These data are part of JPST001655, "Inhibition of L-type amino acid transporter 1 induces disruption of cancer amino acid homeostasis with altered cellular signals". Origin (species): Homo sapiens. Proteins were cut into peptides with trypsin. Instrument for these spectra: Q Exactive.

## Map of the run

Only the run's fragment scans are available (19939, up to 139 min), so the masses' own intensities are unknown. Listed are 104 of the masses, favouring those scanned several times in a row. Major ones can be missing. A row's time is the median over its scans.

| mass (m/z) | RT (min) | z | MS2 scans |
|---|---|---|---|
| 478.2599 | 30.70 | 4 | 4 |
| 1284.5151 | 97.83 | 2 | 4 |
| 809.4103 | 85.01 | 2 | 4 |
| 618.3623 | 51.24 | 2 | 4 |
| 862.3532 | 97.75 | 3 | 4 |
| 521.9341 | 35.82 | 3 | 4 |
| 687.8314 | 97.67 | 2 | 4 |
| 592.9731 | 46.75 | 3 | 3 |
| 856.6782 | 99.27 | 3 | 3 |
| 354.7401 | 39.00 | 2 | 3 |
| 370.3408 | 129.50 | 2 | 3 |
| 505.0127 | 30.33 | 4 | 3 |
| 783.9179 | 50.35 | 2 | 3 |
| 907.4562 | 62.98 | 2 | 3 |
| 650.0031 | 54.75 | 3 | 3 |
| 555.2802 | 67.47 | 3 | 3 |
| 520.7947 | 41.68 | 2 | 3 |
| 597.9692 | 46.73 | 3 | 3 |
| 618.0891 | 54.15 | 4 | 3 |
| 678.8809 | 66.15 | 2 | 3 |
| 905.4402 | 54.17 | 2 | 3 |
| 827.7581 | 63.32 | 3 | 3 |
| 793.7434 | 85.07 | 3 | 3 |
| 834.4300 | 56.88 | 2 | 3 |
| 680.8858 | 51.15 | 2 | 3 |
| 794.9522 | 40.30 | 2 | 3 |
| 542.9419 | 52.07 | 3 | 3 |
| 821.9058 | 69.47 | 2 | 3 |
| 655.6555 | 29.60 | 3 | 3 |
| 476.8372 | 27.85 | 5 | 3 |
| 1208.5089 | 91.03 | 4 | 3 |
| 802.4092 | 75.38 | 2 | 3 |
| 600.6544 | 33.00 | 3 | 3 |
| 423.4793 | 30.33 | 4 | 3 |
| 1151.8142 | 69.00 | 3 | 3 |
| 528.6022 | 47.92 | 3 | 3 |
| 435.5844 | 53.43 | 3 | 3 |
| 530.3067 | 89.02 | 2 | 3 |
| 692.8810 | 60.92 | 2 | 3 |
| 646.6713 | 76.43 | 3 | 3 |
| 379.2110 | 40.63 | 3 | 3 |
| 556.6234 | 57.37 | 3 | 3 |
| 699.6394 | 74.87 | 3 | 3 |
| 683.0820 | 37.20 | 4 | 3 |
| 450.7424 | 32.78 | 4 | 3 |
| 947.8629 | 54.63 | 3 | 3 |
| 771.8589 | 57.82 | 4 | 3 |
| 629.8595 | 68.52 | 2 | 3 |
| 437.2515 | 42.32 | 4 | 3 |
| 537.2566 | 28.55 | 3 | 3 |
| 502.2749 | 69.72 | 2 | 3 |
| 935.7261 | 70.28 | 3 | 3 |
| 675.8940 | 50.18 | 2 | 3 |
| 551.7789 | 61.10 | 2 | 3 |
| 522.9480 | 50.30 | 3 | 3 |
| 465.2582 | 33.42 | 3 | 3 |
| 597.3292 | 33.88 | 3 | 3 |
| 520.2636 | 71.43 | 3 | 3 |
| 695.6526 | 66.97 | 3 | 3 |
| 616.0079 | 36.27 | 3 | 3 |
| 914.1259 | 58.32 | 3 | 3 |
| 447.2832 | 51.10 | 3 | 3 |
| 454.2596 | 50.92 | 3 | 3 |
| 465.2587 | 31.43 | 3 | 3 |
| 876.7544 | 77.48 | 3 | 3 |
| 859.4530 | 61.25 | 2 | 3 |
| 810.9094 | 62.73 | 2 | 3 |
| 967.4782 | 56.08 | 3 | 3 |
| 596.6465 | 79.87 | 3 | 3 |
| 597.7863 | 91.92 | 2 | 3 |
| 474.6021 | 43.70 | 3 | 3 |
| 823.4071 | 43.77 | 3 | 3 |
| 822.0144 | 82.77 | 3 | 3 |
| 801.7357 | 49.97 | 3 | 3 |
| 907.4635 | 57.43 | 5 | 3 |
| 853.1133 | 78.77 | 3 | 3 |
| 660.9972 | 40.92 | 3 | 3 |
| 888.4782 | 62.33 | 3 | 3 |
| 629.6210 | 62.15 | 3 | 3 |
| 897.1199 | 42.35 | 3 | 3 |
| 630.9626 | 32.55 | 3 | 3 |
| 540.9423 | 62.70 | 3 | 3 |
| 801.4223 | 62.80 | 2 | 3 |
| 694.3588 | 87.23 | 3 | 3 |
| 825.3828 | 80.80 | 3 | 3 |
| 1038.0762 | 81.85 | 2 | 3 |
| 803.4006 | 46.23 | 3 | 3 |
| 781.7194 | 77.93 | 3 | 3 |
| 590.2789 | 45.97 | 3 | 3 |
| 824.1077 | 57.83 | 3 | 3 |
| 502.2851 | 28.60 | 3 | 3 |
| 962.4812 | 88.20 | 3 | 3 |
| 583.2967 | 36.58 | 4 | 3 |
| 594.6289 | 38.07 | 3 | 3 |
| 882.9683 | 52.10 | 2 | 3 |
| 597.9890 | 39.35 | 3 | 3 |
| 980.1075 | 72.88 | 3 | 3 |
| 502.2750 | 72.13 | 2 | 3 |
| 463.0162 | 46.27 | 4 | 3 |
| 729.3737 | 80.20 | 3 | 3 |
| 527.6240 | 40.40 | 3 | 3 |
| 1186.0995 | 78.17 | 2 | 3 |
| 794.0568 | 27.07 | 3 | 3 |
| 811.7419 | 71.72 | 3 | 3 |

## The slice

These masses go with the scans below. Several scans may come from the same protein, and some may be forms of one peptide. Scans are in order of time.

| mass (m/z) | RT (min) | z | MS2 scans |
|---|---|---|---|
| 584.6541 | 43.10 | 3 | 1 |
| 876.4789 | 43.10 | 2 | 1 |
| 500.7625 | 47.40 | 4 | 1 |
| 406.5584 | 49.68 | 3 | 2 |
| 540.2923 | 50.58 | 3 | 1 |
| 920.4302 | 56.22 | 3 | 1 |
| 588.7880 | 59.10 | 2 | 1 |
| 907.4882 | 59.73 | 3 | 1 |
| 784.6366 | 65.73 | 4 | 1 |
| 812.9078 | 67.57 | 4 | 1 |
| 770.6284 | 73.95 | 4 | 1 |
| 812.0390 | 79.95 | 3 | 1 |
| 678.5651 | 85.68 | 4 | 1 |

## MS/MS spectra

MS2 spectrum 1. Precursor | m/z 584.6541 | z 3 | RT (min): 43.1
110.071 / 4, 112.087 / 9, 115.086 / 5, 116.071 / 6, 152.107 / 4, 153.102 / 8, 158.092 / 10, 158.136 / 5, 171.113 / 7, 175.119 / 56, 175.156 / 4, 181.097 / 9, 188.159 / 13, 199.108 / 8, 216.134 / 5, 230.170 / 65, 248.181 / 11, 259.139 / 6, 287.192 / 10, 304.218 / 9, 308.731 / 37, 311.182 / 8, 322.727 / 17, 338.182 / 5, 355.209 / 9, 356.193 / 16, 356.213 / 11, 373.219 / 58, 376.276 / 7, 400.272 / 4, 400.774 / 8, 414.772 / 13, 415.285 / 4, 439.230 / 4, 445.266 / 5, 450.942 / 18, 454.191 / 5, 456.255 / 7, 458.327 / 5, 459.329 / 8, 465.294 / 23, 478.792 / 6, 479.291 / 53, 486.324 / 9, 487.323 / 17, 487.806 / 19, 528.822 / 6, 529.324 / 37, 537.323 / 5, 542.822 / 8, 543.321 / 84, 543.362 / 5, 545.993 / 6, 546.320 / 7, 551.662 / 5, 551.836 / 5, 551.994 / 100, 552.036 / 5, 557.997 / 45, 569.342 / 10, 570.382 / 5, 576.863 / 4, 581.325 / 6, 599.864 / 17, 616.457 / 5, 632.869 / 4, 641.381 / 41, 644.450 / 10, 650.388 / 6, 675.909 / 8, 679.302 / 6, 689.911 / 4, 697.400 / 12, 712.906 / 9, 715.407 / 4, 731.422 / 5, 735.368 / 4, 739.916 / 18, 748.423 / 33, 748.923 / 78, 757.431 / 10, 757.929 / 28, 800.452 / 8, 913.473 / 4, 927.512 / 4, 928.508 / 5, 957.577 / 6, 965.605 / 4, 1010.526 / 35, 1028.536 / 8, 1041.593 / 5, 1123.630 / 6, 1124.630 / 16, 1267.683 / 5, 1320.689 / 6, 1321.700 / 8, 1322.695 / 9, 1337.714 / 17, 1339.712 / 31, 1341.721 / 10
Annotated peaks: 175.119: y1 +R | 373.219: y3 +PT | 287.192: b1 +[TMT6plex]-G | 644.450: b2 +K[TMT6plex] | 322.727: b2++ | 414.772: b4++ +PS | 957.577: b5 +E | 479.291: b5++ | 543.321: b6++ +Q | 599.864: b7++ +L | 158.092: y1-NH3 | 259.139: y2-NH3 | 355.209: y3-H2O | 356.193: y3-NH3 | 456.255: y4-H3PO4 | 569.342: y5-H3PO4 | 697.400: y6-H3PO4 | 913.473: y8-H3PO4 | 1010.526: y9-H3PO4 | 641.381: b8-H3PO4++ | 689.911: b9-H3PO4++ | 616.457: a2 | 551.994: precursor-H3PO4+++ | 171.113: internal-PT-CO | 181.097: internal-PT-H2O | 199.108: internal-PT | 112.087: imm. R-NH3 | 230.170: intact tag
Shortlist: {"[TMT6plex]-GK[TMT6plex]PSEQLT[Phospho]PTR": "99%"}

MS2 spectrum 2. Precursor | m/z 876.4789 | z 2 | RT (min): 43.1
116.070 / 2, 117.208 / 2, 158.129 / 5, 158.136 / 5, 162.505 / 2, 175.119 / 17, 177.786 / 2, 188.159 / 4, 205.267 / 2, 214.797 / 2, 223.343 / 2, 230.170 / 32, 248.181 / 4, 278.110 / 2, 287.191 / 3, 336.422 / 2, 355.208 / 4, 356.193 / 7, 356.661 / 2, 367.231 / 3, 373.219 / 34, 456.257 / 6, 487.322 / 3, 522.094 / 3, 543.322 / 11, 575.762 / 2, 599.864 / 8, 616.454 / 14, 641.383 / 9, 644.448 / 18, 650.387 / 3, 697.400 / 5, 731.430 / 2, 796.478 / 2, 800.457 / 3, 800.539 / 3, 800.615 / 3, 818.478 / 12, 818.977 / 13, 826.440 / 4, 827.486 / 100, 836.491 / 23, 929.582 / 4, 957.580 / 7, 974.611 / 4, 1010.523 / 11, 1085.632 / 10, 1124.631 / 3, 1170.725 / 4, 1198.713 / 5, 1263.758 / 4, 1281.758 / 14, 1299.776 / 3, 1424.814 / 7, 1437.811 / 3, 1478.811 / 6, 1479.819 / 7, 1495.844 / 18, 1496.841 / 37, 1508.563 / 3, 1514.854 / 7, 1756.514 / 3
Same neutral mass as scan 1, at another charge and at about the same time. Recurring here: that scan's b1, b2, b5, b6++, b7++, y1 and y3.
Annotated peaks: 175.119: y1 +R | 373.219: y3 +PT | 287.191: b1 +[TMT6plex]-G | 644.448: b2 +K[TMT6plex] | 957.580: b5 +PSE | 1085.632: b6 +Q | 543.322: b6++ | 1198.713: b7 +L | 599.864: b7++ | 355.208: y3-H2O | 356.193: y3-NH3 | 456.257: y4-H3PO4 | 697.400: y6-H3PO4 | 826.440: y7-H3PO4 | 1010.523: y9-H3PO4 | 1281.758: b8-H3PO4 | 641.383: b8-H3PO4++ | 616.454: a2 | 929.582: a5 | 1170.725: a7 | 827.486: precursor-H3PO4++ | 230.170: intact tag
Shortlist: {"[TMT6plex]-GK[TMT6plex]PSEQLT[Phospho]PTR": "99%"}

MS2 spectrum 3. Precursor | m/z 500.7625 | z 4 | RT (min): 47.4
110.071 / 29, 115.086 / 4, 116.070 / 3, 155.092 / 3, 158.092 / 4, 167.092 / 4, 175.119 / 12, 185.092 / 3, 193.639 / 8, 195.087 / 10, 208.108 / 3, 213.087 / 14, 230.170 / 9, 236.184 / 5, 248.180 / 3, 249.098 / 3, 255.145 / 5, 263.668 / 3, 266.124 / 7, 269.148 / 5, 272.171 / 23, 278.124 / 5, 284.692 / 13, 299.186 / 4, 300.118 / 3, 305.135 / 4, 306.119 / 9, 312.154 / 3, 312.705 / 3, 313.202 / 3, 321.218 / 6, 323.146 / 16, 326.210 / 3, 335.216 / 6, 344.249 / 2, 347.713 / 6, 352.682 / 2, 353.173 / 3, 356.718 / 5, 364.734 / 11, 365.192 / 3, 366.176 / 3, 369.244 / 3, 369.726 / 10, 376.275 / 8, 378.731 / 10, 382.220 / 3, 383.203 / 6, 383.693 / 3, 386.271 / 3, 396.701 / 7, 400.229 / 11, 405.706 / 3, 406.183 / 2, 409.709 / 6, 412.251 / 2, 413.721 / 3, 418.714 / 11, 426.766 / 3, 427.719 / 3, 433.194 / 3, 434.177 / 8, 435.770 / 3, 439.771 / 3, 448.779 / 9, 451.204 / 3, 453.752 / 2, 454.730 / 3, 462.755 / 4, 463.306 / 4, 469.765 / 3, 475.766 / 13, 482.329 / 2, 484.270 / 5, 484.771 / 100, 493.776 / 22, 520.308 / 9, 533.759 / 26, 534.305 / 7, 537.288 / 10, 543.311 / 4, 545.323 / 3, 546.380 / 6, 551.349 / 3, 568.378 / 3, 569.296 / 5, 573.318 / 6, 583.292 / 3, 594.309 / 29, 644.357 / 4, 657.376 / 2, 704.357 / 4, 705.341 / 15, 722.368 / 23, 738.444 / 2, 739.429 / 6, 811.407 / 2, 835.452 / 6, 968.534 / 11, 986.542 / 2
Annotated peaks: 175.119: y1 +R | 272.171: y2 +P | 400.229: y3 +Q | 537.288: y4 +H | 269.148: y4++ | 594.309: y5 +G | 722.368: y6 +Q | 835.452: y7 +I | 386.271: b1 +[TMT6plex]-R | 193.639: b1++ | 427.719: b5++ | 533.759: b7++ +PD | 583.292: b8++ +V | 158.092: y1-NH3 | 255.145: y2-NH3 | 382.220: y3-H2O | 383.203: y3-NH3 | 705.341: y6-NH3 | 353.173: y6-NH3++ | 482.329: b2-NH3 | 568.378: b3-H3PO4 | 284.692: b3-H3PO4++ | 335.216: b4-H3PO4++ | 378.731: b5-H3PO4++ | 418.714: b5-H2O++ | 968.534: b7-H3PO4 | 484.771: b7-H3PO4++ | 534.305: b8-H3PO4++ | 167.092: internal-GH-CO | 185.092: internal-SP | 195.087: internal-GH | 213.087: internal-PD | 266.124: internal-HQ | 300.118: internal-SPD | 312.154: internal-PDV | 323.146: internal-QGH | 451.204: internal-QGHQ | 110.071: imm. H | 230.170: intact tag
Shortlist: {"[TMT6plex]-RLS[Phospho]TSPDVIQGHQPR": "90%", "[TMT6plex]-RLST[Phospho]SPDVIQGHQPR": "5%"}

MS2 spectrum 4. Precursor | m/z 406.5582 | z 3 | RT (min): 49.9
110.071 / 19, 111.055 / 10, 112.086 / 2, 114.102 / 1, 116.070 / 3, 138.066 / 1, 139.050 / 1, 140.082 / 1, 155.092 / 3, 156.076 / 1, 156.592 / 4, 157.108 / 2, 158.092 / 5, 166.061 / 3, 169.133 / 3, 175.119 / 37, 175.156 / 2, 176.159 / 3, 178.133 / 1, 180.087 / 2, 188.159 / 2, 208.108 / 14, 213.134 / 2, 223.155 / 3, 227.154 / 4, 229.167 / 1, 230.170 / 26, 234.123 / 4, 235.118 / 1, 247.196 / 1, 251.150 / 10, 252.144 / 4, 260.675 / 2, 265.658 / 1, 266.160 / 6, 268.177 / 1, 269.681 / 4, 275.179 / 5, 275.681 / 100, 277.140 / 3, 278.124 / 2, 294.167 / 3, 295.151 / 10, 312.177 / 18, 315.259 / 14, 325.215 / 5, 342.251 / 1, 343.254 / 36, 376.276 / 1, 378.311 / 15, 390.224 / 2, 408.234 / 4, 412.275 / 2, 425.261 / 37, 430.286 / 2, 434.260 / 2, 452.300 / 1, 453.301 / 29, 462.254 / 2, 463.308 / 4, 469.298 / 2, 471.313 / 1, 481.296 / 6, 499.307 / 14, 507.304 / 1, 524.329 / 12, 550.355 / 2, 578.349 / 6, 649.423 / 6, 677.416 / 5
Annotated peaks: 175.119: y1 +R | 312.177: y2 +H | 156.592: y2++ | 425.261: y3 +L | 213.134: y3++ | 524.329: y4 +V | 343.254: b1 +[TMT6plex]-L | 430.286: b2 +S | 157.108: y1-H2O | 158.092: y1-NH3 | 294.167: y2-H2O | 295.151: y2-NH3 | 408.234: y3-NH3 | 507.304: y4-NH3 | 412.275: b2-H2O | 499.307: b3-H3PO4 | 315.259: a1 | 110.071: imm. H | 112.086: imm. R-NH3 | 230.170: intact tag
Shortlist: {"[TMT6plex]-LSS[Phospho]PVLHR": "98%"}

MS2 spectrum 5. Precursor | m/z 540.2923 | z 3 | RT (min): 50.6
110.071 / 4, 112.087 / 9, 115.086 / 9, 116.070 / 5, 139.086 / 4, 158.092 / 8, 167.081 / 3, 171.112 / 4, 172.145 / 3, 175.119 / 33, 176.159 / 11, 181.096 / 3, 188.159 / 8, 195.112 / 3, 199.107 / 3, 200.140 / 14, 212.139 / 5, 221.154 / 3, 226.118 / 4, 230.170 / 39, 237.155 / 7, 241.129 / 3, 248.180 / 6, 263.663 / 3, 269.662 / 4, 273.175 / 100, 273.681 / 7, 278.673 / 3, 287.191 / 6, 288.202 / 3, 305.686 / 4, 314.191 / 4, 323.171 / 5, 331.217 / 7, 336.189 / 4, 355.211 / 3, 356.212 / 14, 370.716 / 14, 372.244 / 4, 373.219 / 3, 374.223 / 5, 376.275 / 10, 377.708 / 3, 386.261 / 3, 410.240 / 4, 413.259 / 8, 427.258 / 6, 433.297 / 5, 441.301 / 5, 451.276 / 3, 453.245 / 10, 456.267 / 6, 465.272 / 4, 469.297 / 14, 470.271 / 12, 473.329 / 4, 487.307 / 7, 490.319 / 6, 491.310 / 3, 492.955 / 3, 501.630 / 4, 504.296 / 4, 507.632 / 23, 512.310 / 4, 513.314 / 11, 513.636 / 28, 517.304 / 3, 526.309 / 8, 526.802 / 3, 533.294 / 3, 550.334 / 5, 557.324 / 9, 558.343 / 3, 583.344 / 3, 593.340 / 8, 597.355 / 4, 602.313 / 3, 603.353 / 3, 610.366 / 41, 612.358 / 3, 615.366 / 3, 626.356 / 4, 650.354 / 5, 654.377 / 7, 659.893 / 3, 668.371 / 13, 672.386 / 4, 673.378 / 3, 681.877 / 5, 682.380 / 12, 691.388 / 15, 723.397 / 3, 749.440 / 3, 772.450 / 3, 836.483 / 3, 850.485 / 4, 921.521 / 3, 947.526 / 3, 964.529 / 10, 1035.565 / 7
Annotated peaks: 175.119: y1 +R | 288.202: y2 +L | 513.314: y4 +PQ | 610.366: y5 +P | 305.686: y5++ | 526.802: y10++ | 583.344: y11++ +L | 287.191: b1 +[TMT6plex]-G | 602.313: b10++ | 158.092: y1-NH3 | 593.340: y5-NH3 | 749.440: y6-NH3 | 850.485: y7-NH3 | 964.529: y9-NH3 | 1035.565: y10-NH3 | 356.212: b2-H3PO4 | 469.297: b3-H3PO4 | 597.355: b5-H3PO4 | 654.377: b6-H3PO4 | 456.267: b8-H3PO4++ | 507.632: precursor-H3PO4+++ | 323.171: internal-PPQ | 355.211: internal-TRP | 112.087: imm. R-NH3 | 230.170: intact tag
Shortlist: {"[TMT6plex]-GS[Phospho]LAGGTRPPQLR": "95%"}

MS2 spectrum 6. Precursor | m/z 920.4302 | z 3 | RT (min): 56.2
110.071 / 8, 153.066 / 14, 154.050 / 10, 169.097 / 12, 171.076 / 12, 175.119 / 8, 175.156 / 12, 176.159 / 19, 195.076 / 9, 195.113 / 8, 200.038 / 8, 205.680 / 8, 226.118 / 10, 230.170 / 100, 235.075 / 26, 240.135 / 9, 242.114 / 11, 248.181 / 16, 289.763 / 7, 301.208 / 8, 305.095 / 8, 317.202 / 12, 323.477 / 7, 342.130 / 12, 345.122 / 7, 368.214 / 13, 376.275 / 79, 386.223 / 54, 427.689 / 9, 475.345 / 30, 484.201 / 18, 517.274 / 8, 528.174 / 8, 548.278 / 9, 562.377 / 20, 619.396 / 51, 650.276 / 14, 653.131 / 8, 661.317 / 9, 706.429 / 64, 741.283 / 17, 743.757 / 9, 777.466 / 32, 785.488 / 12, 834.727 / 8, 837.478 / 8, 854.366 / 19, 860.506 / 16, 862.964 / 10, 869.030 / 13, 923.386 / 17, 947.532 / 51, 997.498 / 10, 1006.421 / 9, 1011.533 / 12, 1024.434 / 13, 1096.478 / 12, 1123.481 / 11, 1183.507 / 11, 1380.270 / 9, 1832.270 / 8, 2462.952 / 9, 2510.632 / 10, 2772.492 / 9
Annotated peaks: 376.275: y1 +K[TMT6plex] | 475.345: y2 +V | 562.377: y3 +S | 619.396: y4 +G | 706.429: y5 +S | 777.466: y6 +A | 1011.533: y8 +SM[Oxidation] | 317.202: b1 +[TMT6plex]-S | 484.201: b2 +S[Phospho] | 741.283: b4 +PC[Carbamidomethyl] | 854.366: b5 +L | 860.506: y7-CH4SO | 947.532: y8-CH4SO | 386.223: b2-H3PO4 | 923.386: b6-H2O | 1024.434: b7-H2O | 235.075: internal-M[Oxidation]S | 230.170: intact tag
Shortlist: {"[TMT6plex]-SS[Phospho]PC[Carbamidomethyl]LSTASQM[Oxidation]SSVSM[Oxidation]ASGSVK[TMT6plex]": "98%"}

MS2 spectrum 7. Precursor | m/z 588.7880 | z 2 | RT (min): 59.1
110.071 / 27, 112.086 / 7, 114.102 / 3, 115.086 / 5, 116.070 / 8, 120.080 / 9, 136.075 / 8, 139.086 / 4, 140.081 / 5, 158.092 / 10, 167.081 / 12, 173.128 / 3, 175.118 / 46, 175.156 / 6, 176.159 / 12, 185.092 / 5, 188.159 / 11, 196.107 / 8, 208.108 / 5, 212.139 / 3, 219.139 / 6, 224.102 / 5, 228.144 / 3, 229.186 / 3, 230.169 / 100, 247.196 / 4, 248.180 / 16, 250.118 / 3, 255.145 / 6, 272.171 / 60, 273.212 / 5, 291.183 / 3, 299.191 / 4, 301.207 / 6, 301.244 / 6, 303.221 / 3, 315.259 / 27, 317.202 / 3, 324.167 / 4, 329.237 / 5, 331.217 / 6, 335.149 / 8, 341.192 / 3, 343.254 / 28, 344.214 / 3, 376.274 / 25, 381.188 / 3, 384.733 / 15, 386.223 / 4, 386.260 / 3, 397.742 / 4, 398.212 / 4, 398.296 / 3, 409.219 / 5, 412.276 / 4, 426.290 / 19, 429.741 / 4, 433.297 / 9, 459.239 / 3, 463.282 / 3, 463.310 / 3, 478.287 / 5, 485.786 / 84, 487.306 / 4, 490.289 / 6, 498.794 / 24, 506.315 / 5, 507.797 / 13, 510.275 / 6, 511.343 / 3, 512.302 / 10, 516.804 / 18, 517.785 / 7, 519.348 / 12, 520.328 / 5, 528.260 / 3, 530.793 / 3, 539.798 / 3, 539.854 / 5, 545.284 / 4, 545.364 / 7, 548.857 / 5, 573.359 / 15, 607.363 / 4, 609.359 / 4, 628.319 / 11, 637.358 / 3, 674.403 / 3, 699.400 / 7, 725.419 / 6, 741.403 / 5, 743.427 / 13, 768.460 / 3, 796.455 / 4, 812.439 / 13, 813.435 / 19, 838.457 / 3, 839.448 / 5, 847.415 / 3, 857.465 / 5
Annotated peaks: 175.118: y1 +R | 272.171: y2 +P | 343.254: b1 +[TMT6plex]-L | 490.289: b2 +M[Oxidation] | 637.358: b3 +F | 158.092: y1-NH3 | 255.145: y2-NH3 | 341.192: y3-H3PO4 | 426.290: b2-CH4SO | 573.359: b3-CH4SO | 674.403: b4-CH4SO | 315.259: a1 | 609.359: a3 | 539.798: precursor-H3PO4++ | 112.086: imm. R-NH3 | 120.080: imm. F | 230.169: intact tag
Shortlist: {"[TMT6plex]-LM[Oxidation]FTS[Phospho]PR": "95%"}

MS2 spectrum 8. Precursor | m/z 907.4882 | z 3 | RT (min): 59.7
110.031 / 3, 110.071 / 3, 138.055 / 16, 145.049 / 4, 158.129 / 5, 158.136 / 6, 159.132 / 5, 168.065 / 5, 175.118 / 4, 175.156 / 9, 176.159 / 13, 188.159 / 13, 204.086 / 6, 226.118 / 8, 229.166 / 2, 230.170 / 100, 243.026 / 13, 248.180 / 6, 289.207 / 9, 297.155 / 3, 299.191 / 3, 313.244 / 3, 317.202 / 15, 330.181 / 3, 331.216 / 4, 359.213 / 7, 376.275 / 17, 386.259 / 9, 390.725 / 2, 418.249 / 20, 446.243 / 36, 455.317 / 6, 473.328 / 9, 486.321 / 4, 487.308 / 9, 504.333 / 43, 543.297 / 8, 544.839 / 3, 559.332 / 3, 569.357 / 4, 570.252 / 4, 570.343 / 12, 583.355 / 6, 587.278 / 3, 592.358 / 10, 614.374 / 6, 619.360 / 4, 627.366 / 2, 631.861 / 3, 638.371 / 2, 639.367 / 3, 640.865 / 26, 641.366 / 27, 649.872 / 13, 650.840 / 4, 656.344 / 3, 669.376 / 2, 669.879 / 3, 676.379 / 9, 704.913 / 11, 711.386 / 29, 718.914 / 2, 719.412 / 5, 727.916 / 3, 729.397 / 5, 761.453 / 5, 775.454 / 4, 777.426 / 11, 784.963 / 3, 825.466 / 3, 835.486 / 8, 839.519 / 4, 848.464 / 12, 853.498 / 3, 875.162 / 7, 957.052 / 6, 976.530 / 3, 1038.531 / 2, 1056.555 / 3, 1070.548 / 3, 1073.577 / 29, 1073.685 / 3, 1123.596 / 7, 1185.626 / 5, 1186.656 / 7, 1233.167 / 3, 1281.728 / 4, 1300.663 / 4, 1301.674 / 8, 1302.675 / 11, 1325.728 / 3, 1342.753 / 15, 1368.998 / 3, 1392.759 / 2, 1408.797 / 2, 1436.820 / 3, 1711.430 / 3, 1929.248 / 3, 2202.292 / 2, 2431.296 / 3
Annotated peaks: 376.275: y1 +K[TMT6plex] | 504.333: y2 +Q | 619.360: y3 +D | 676.379: y4 +G | 777.426: y5 +T | 848.464: y6 +A | 976.530: y7 +Q | 1073.577: y8 +P | 1186.656: y9 +L | 1342.753: y11 +GV | 729.397: y12++ +N[Deamidated] | 317.202: b1 +[TMT6plex]-S | 446.243: b2 +E | 543.297: b3 +P | 486.321: y2-H2O | 487.308: y2-NH3 | 330.181: y4-NH3++ | 1056.555: y8-NH3 | 1325.728: y11-NH3 | 711.386: b5-H3PO4 | 583.355: b7-H3PO4++ | 640.865: b8-H3PO4++ | 669.376: b9-H3PO4++ | 1436.820: b10-H3PO4 | 718.914: b10-H3PO4++ | 775.454: b11-H3PO4++ | 289.207: a1 | 418.249: a2 | 297.155: internal-PQA | 570.252: internal-PQATGD | 570.343: internal-PK[TMT6plex]N[Deamidated] | 627.366: internal-PK[TMT6plex]N[Deamidated]G | 839.519: internal-PK[TMT6plex]N[Deamidated]GVL | 230.170: intact tag | 641.366: b8-H3PO4++ isotope | 669.879: b9-H3PO4++ isotope
Shortlist: {"[TMT6plex]-SEPVS[Phospho]PK[TMT6plex]N[Deamidated]GVLPQATGDQK[TMT6plex]": "90%"}

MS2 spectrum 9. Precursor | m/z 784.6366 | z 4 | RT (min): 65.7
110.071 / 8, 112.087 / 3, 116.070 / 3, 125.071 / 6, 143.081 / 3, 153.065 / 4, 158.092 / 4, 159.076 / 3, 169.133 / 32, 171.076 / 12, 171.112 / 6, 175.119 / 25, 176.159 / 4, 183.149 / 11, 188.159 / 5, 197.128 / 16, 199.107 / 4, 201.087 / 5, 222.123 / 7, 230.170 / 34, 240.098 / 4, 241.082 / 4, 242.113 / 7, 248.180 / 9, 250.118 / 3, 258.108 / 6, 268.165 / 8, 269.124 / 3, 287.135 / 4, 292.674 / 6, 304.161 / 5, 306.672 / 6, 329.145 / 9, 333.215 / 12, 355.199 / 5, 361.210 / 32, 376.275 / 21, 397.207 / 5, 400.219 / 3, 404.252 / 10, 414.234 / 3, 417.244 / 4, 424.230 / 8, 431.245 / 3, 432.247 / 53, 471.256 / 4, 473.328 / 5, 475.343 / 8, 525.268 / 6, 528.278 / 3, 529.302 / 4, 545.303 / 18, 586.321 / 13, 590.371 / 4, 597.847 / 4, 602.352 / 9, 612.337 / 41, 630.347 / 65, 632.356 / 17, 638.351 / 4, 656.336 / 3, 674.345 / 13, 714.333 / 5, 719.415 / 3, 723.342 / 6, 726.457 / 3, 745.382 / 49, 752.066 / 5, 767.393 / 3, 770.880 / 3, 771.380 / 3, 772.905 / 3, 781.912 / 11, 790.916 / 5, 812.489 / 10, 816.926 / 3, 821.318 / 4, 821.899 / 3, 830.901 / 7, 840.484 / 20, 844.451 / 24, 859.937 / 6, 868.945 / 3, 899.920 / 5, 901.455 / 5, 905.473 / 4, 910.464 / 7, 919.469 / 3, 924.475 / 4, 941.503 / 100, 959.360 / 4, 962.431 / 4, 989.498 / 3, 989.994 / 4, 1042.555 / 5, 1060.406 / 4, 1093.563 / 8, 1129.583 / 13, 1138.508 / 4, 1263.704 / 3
Annotated peaks: 175.119: y1 +R | 304.161: y2 +E | 417.244: y3 +I | 545.303: y4 +Q | 674.345: y5 +E | 745.382: y6 +A | 844.451: y7 +V | 941.503: y8 +P | 471.256: y8++ | 1042.555: y9 +T | 1129.583: y10 +S | 361.210: b1 +[TMT6plex]-M | 432.247: b2 +A | 529.302: b3 +P | 630.347: b4 +T | 840.484: b6 +PI | 597.847: b9++ +PTR | 830.901: b13++ | 158.092: y1-NH3 | 287.135: y2-NH3 | 400.219: y3-NH3 | 528.278: y4-NH3 | 656.336: y5-H2O | 924.475: y8-NH3 | 414.234: b2-H2O | 612.337: b4-H2O | 1263.704: b10-H3PO4 | 632.356: b10-H3PO4++ | 781.912: b13-H3PO4++ | 821.899: b13-H2O++ | 868.945: b15-H3PO4++ | 919.469: b16-H3PO4++ | 333.215: a1 | 404.252: a2 | 602.352: a4 | 812.489: a6 | 159.076: internal-AS | 169.133: internal-PV-CO | 171.112: internal-VA | 197.128: internal-PV | 199.107: internal-PT | 201.087: internal-AE | 240.098: internal-EQ-H2O | 258.108: internal-EQ | 268.165: internal-PVA | 329.145: internal-AEQ | 397.207: internal-PVAE | 525.268: internal-PVAEQ | 638.351: internal-PVAEQI | 112.087: imm. R-NH3 | 230.170: intact tag
Shortlist: {"[TMT6plex]-MAPTPIPTRS[Phospho]PSDSSTASTPVAEQIER": "95%"}

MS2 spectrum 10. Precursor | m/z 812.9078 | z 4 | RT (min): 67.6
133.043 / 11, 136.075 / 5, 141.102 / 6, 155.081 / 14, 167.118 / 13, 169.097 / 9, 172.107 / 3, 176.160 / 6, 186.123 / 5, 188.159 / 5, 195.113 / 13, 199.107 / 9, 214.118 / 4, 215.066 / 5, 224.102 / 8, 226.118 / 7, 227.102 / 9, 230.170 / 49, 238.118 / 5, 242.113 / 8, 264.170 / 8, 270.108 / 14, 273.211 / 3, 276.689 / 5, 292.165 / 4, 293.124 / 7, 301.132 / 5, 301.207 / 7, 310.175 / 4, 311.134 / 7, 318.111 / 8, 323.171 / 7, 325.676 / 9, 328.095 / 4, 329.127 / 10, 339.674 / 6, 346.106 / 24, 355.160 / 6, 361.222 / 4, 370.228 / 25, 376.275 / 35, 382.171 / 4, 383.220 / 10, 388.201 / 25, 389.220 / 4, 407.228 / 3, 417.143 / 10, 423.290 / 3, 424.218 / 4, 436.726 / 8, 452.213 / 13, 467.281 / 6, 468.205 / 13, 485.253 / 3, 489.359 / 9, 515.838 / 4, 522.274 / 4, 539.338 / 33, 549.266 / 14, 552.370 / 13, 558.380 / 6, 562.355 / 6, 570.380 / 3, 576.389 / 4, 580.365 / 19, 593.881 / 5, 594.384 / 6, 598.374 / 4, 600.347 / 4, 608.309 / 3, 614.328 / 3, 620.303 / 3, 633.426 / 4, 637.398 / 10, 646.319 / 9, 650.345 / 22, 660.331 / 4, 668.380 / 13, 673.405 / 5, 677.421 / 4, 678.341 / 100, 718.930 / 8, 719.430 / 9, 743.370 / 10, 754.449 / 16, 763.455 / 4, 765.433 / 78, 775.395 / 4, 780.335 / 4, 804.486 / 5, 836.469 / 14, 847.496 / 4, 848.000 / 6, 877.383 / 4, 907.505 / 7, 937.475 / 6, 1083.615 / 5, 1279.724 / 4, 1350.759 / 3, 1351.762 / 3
Annotated peaks: 376.275: y1 +K[TMT6plex] | 539.338: y2 +Y | 668.380: y3 +E | 765.433: y4 +P | 383.220: y4++ | 836.469: y5 +A | 907.505: y6 +A | 301.207: b1 +[TMT6plex]-A | 468.205: b2 +S[Phospho] | 678.341: b4 +PL | 775.395: b5 +P | 370.228: b2-H3PO4 | 467.281: b3-H3PO4 | 580.365: b4-H3PO4 | 660.331: b4-H2O | 677.421: b5-H3PO4 | 273.211: a1 | 650.345: a4 | 214.118: internal-AAA | 224.102: internal-PGS-H2O | 226.118: internal-PGA | 242.113: internal-PGS | 292.165: internal-PPP | 323.171: internal-PPGA | 329.127: internal-PAC[Carbamidomethyl] | 355.160: internal-PGAE | 389.220: internal-PPPP | 452.213: internal-PPGAE | 549.266: internal-PPPGAE | 133.043: imm. C(cam) | 136.075: imm. Y | 230.170: intact tag
Shortlist: {"[TMT6plex]-AS[Phospho]PLPPPPPPPGAEPAC[Carbamidomethyl]PGSSAAAPEYK[TMT6plex]": "90%"}

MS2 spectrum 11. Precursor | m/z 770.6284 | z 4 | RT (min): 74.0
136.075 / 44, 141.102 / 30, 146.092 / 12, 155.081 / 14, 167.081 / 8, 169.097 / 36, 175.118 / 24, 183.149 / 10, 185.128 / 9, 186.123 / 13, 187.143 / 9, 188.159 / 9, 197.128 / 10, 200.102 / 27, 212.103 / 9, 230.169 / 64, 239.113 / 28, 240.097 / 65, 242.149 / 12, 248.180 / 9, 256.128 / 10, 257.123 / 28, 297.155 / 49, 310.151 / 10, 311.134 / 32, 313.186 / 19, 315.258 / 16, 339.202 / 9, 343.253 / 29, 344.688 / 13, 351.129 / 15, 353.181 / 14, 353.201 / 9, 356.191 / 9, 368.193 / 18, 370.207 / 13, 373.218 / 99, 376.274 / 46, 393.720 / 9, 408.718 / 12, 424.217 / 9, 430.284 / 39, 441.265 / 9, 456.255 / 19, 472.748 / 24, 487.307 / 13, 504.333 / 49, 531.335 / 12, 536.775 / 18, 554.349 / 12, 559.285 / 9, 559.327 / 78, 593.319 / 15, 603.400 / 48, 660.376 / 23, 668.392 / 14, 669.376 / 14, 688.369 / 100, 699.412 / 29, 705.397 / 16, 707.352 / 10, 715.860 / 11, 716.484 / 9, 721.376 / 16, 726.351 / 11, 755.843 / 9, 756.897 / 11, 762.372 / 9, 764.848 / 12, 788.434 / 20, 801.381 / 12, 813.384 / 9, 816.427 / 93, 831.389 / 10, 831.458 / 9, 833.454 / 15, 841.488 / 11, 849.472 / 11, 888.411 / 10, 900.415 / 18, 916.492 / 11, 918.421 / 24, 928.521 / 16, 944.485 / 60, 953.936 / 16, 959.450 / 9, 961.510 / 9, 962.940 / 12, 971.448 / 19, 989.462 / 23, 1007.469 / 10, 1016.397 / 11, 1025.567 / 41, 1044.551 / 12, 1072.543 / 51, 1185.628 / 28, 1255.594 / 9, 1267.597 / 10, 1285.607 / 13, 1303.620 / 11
Annotated peaks: 175.118: y1 +R | 373.218: y3 +PT | 1016.397: y9 | 343.253: b1 +[TMT6plex]-I | 430.284: b2 +S | 559.327: b3 +E | 688.369: b4 +E | 816.427: b5 +Q | 944.485: b6 +Q | 1072.543: b7 +Q | 1185.628: b8 +L | 356.191: y3-NH3 | 456.255: y4-H3PO4 | 831.389: y8-H3PO4 | 918.421: y9-H3PO4 | 989.462: y10-H3PO4 | 1285.607: y13-H3PO4 | 315.258: a1 | 531.335: a3 | 660.376: a4 | 788.434: a5 | 916.492: a6 | 1044.551: a7 | 297.155: internal-PAQ | 313.186: internal-QAL | 368.193: internal-APAQ | 370.207: internal-QQL | 230.169: intact tag
Shortlist: {"[TMT6plex]-ISEEQQQLQQALAPAQASSNSST[Phospho]PTR": "75%", "[TMT6plex]-ISEEQQQLQQALAPAQASS[Phospho]NSSTPTR": "15%"}

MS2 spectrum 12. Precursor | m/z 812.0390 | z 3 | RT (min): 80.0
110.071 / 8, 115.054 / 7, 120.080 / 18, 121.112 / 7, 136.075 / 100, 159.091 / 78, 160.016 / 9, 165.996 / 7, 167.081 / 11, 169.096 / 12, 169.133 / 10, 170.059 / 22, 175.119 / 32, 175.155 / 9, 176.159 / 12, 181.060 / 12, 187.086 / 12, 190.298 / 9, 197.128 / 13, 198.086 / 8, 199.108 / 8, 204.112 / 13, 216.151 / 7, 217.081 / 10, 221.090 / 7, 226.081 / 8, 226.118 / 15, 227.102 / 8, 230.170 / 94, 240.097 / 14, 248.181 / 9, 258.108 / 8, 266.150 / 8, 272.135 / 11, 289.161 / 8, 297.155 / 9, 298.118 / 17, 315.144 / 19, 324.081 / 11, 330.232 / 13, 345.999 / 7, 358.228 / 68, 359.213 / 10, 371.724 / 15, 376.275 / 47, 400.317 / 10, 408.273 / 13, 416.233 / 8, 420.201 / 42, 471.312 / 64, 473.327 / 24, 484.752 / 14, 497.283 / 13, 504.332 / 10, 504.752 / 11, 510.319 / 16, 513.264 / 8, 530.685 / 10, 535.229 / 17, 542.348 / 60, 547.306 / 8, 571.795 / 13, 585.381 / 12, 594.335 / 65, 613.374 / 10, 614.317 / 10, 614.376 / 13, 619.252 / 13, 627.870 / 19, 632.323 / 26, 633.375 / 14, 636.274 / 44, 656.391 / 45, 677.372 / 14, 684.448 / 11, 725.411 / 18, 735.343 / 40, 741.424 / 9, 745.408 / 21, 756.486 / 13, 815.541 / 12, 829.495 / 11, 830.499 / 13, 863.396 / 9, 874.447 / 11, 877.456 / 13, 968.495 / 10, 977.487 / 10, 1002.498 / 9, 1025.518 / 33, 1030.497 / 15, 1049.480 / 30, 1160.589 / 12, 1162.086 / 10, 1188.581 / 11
Annotated peaks: 175.119: y1 +R | 289.161: y2 +N | 420.201: y3 +M | 535.229: y4 +D | 636.274: y5 +T | 735.343: y6 +V | 863.396: y7 +Q | 1049.480: y8 +W | 358.228: b1 +[TMT6plex]-Q | 471.312: b2 +I | 542.348: b3 +A | 656.391: b4 +N | 272.135: y2-NH3 | 619.252: y5-NH3 | 725.411: b5-H3PO4 | 968.495: b7-H3PO4 | 1025.518: b8-H3PO4 | 1188.581: b9-H3PO4 | 330.232: a1 | 217.081: internal-TD | 221.090: internal-GY | 315.144: internal-WQ | 136.075: imm. Y | 159.091: imm. W | 230.170: intact tag
Shortlist: {"[TMT6plex]-QIANS[Phospho]QDGYVWQVTDMNR": "99%"}

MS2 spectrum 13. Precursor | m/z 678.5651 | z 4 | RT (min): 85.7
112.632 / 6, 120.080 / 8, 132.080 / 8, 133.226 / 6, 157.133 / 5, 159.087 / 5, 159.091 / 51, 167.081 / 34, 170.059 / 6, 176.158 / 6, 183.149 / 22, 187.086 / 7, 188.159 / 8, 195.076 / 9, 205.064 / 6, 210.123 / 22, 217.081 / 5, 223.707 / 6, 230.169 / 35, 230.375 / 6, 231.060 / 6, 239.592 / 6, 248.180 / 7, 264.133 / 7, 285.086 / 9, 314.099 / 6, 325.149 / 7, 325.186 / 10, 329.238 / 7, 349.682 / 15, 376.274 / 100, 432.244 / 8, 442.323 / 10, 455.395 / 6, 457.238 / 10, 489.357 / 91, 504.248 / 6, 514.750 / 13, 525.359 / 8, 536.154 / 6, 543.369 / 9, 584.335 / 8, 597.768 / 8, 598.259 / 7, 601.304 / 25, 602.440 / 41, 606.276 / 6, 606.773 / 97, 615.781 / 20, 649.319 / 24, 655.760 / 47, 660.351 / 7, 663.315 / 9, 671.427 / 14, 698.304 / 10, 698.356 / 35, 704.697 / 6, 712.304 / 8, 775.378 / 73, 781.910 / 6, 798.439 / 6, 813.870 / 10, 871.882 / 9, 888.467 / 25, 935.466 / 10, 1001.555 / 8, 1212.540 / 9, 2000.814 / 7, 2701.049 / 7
Annotated peaks: no assignments
Shortlist: no confident match

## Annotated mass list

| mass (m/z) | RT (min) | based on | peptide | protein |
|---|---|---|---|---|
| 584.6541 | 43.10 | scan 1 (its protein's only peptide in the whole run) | [TMT6plex]-GK[TMT6plex]PSEQLT[Phospho]PTR | GSE1 (rests on one peptide) |
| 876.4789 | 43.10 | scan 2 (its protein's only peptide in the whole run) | [TMT6plex]-GK[TMT6plex]PSEQLT[Phospho]PTR | GSE1 (rests on one peptide) |
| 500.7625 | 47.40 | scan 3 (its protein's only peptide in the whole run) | [TMT6plex]-RLS[Phospho]TSPDVIQGHQPR (site uncertain) | UBE2J1 (rests on one peptide) |
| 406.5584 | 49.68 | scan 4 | [TMT6plex]-LSS[Phospho]PVLHR | DBN1 |
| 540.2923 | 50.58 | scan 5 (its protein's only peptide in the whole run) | [TMT6plex]-GS[Phospho]LAGGTRPPQLR | GPR39 (rests on one peptide) |
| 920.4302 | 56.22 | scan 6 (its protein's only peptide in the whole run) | [TMT6plex]-SS[Phospho]PC[Carbamidomethyl]LSTASQM[Oxidation]SSVSM[Oxidation]ASGSVK[TMT6plex] | CAMSAP1 (rests on one peptide) |
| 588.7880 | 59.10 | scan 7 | [TMT6plex]-LM[Oxidation]FTS[Phospho]PR | GOLGA4 |
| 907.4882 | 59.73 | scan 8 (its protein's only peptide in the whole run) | [TMT6plex]-SEPVS[Phospho]PK[TMT6plex]N[Deamidated]GVLPQATGDQK[TMT6plex] | CHD9 (rests on one peptide) |
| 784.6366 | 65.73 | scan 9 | [TMT6plex]-MAPTPIPTRS[Phospho]PSDSSTASTPVAEQIER | DBN1 |
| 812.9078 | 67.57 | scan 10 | [TMT6plex]-AS[Phospho]PLPPPPPPPGAEPAC[Carbamidomethyl]PGSSAAAPEYK[TMT6plex] | RBM15B |
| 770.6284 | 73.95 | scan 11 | [TMT6plex]-ISEEQQQLQQALAPAQASSNSST[Phospho]PTR (site uncertain) | GOLGA4 |
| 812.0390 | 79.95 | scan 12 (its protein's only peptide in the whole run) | [TMT6plex]-QIANS[Phospho]QDGYVWQVTDMNR | RO60 (rests on one peptide) |
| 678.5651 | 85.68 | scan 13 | unknown | - |

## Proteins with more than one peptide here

- Scans 4 and 9: 2 peptides of Drebrin (DBN1, Q16643). These scans cover residues 140-147 and 328-354 of its 649 residues.
- Scans 7 and 11: 2 peptides of Golgin subfamily A member 4 (GOLGA4, Q13439). These scans cover residues 9-34 and 2220-2226 of its 2230 residues.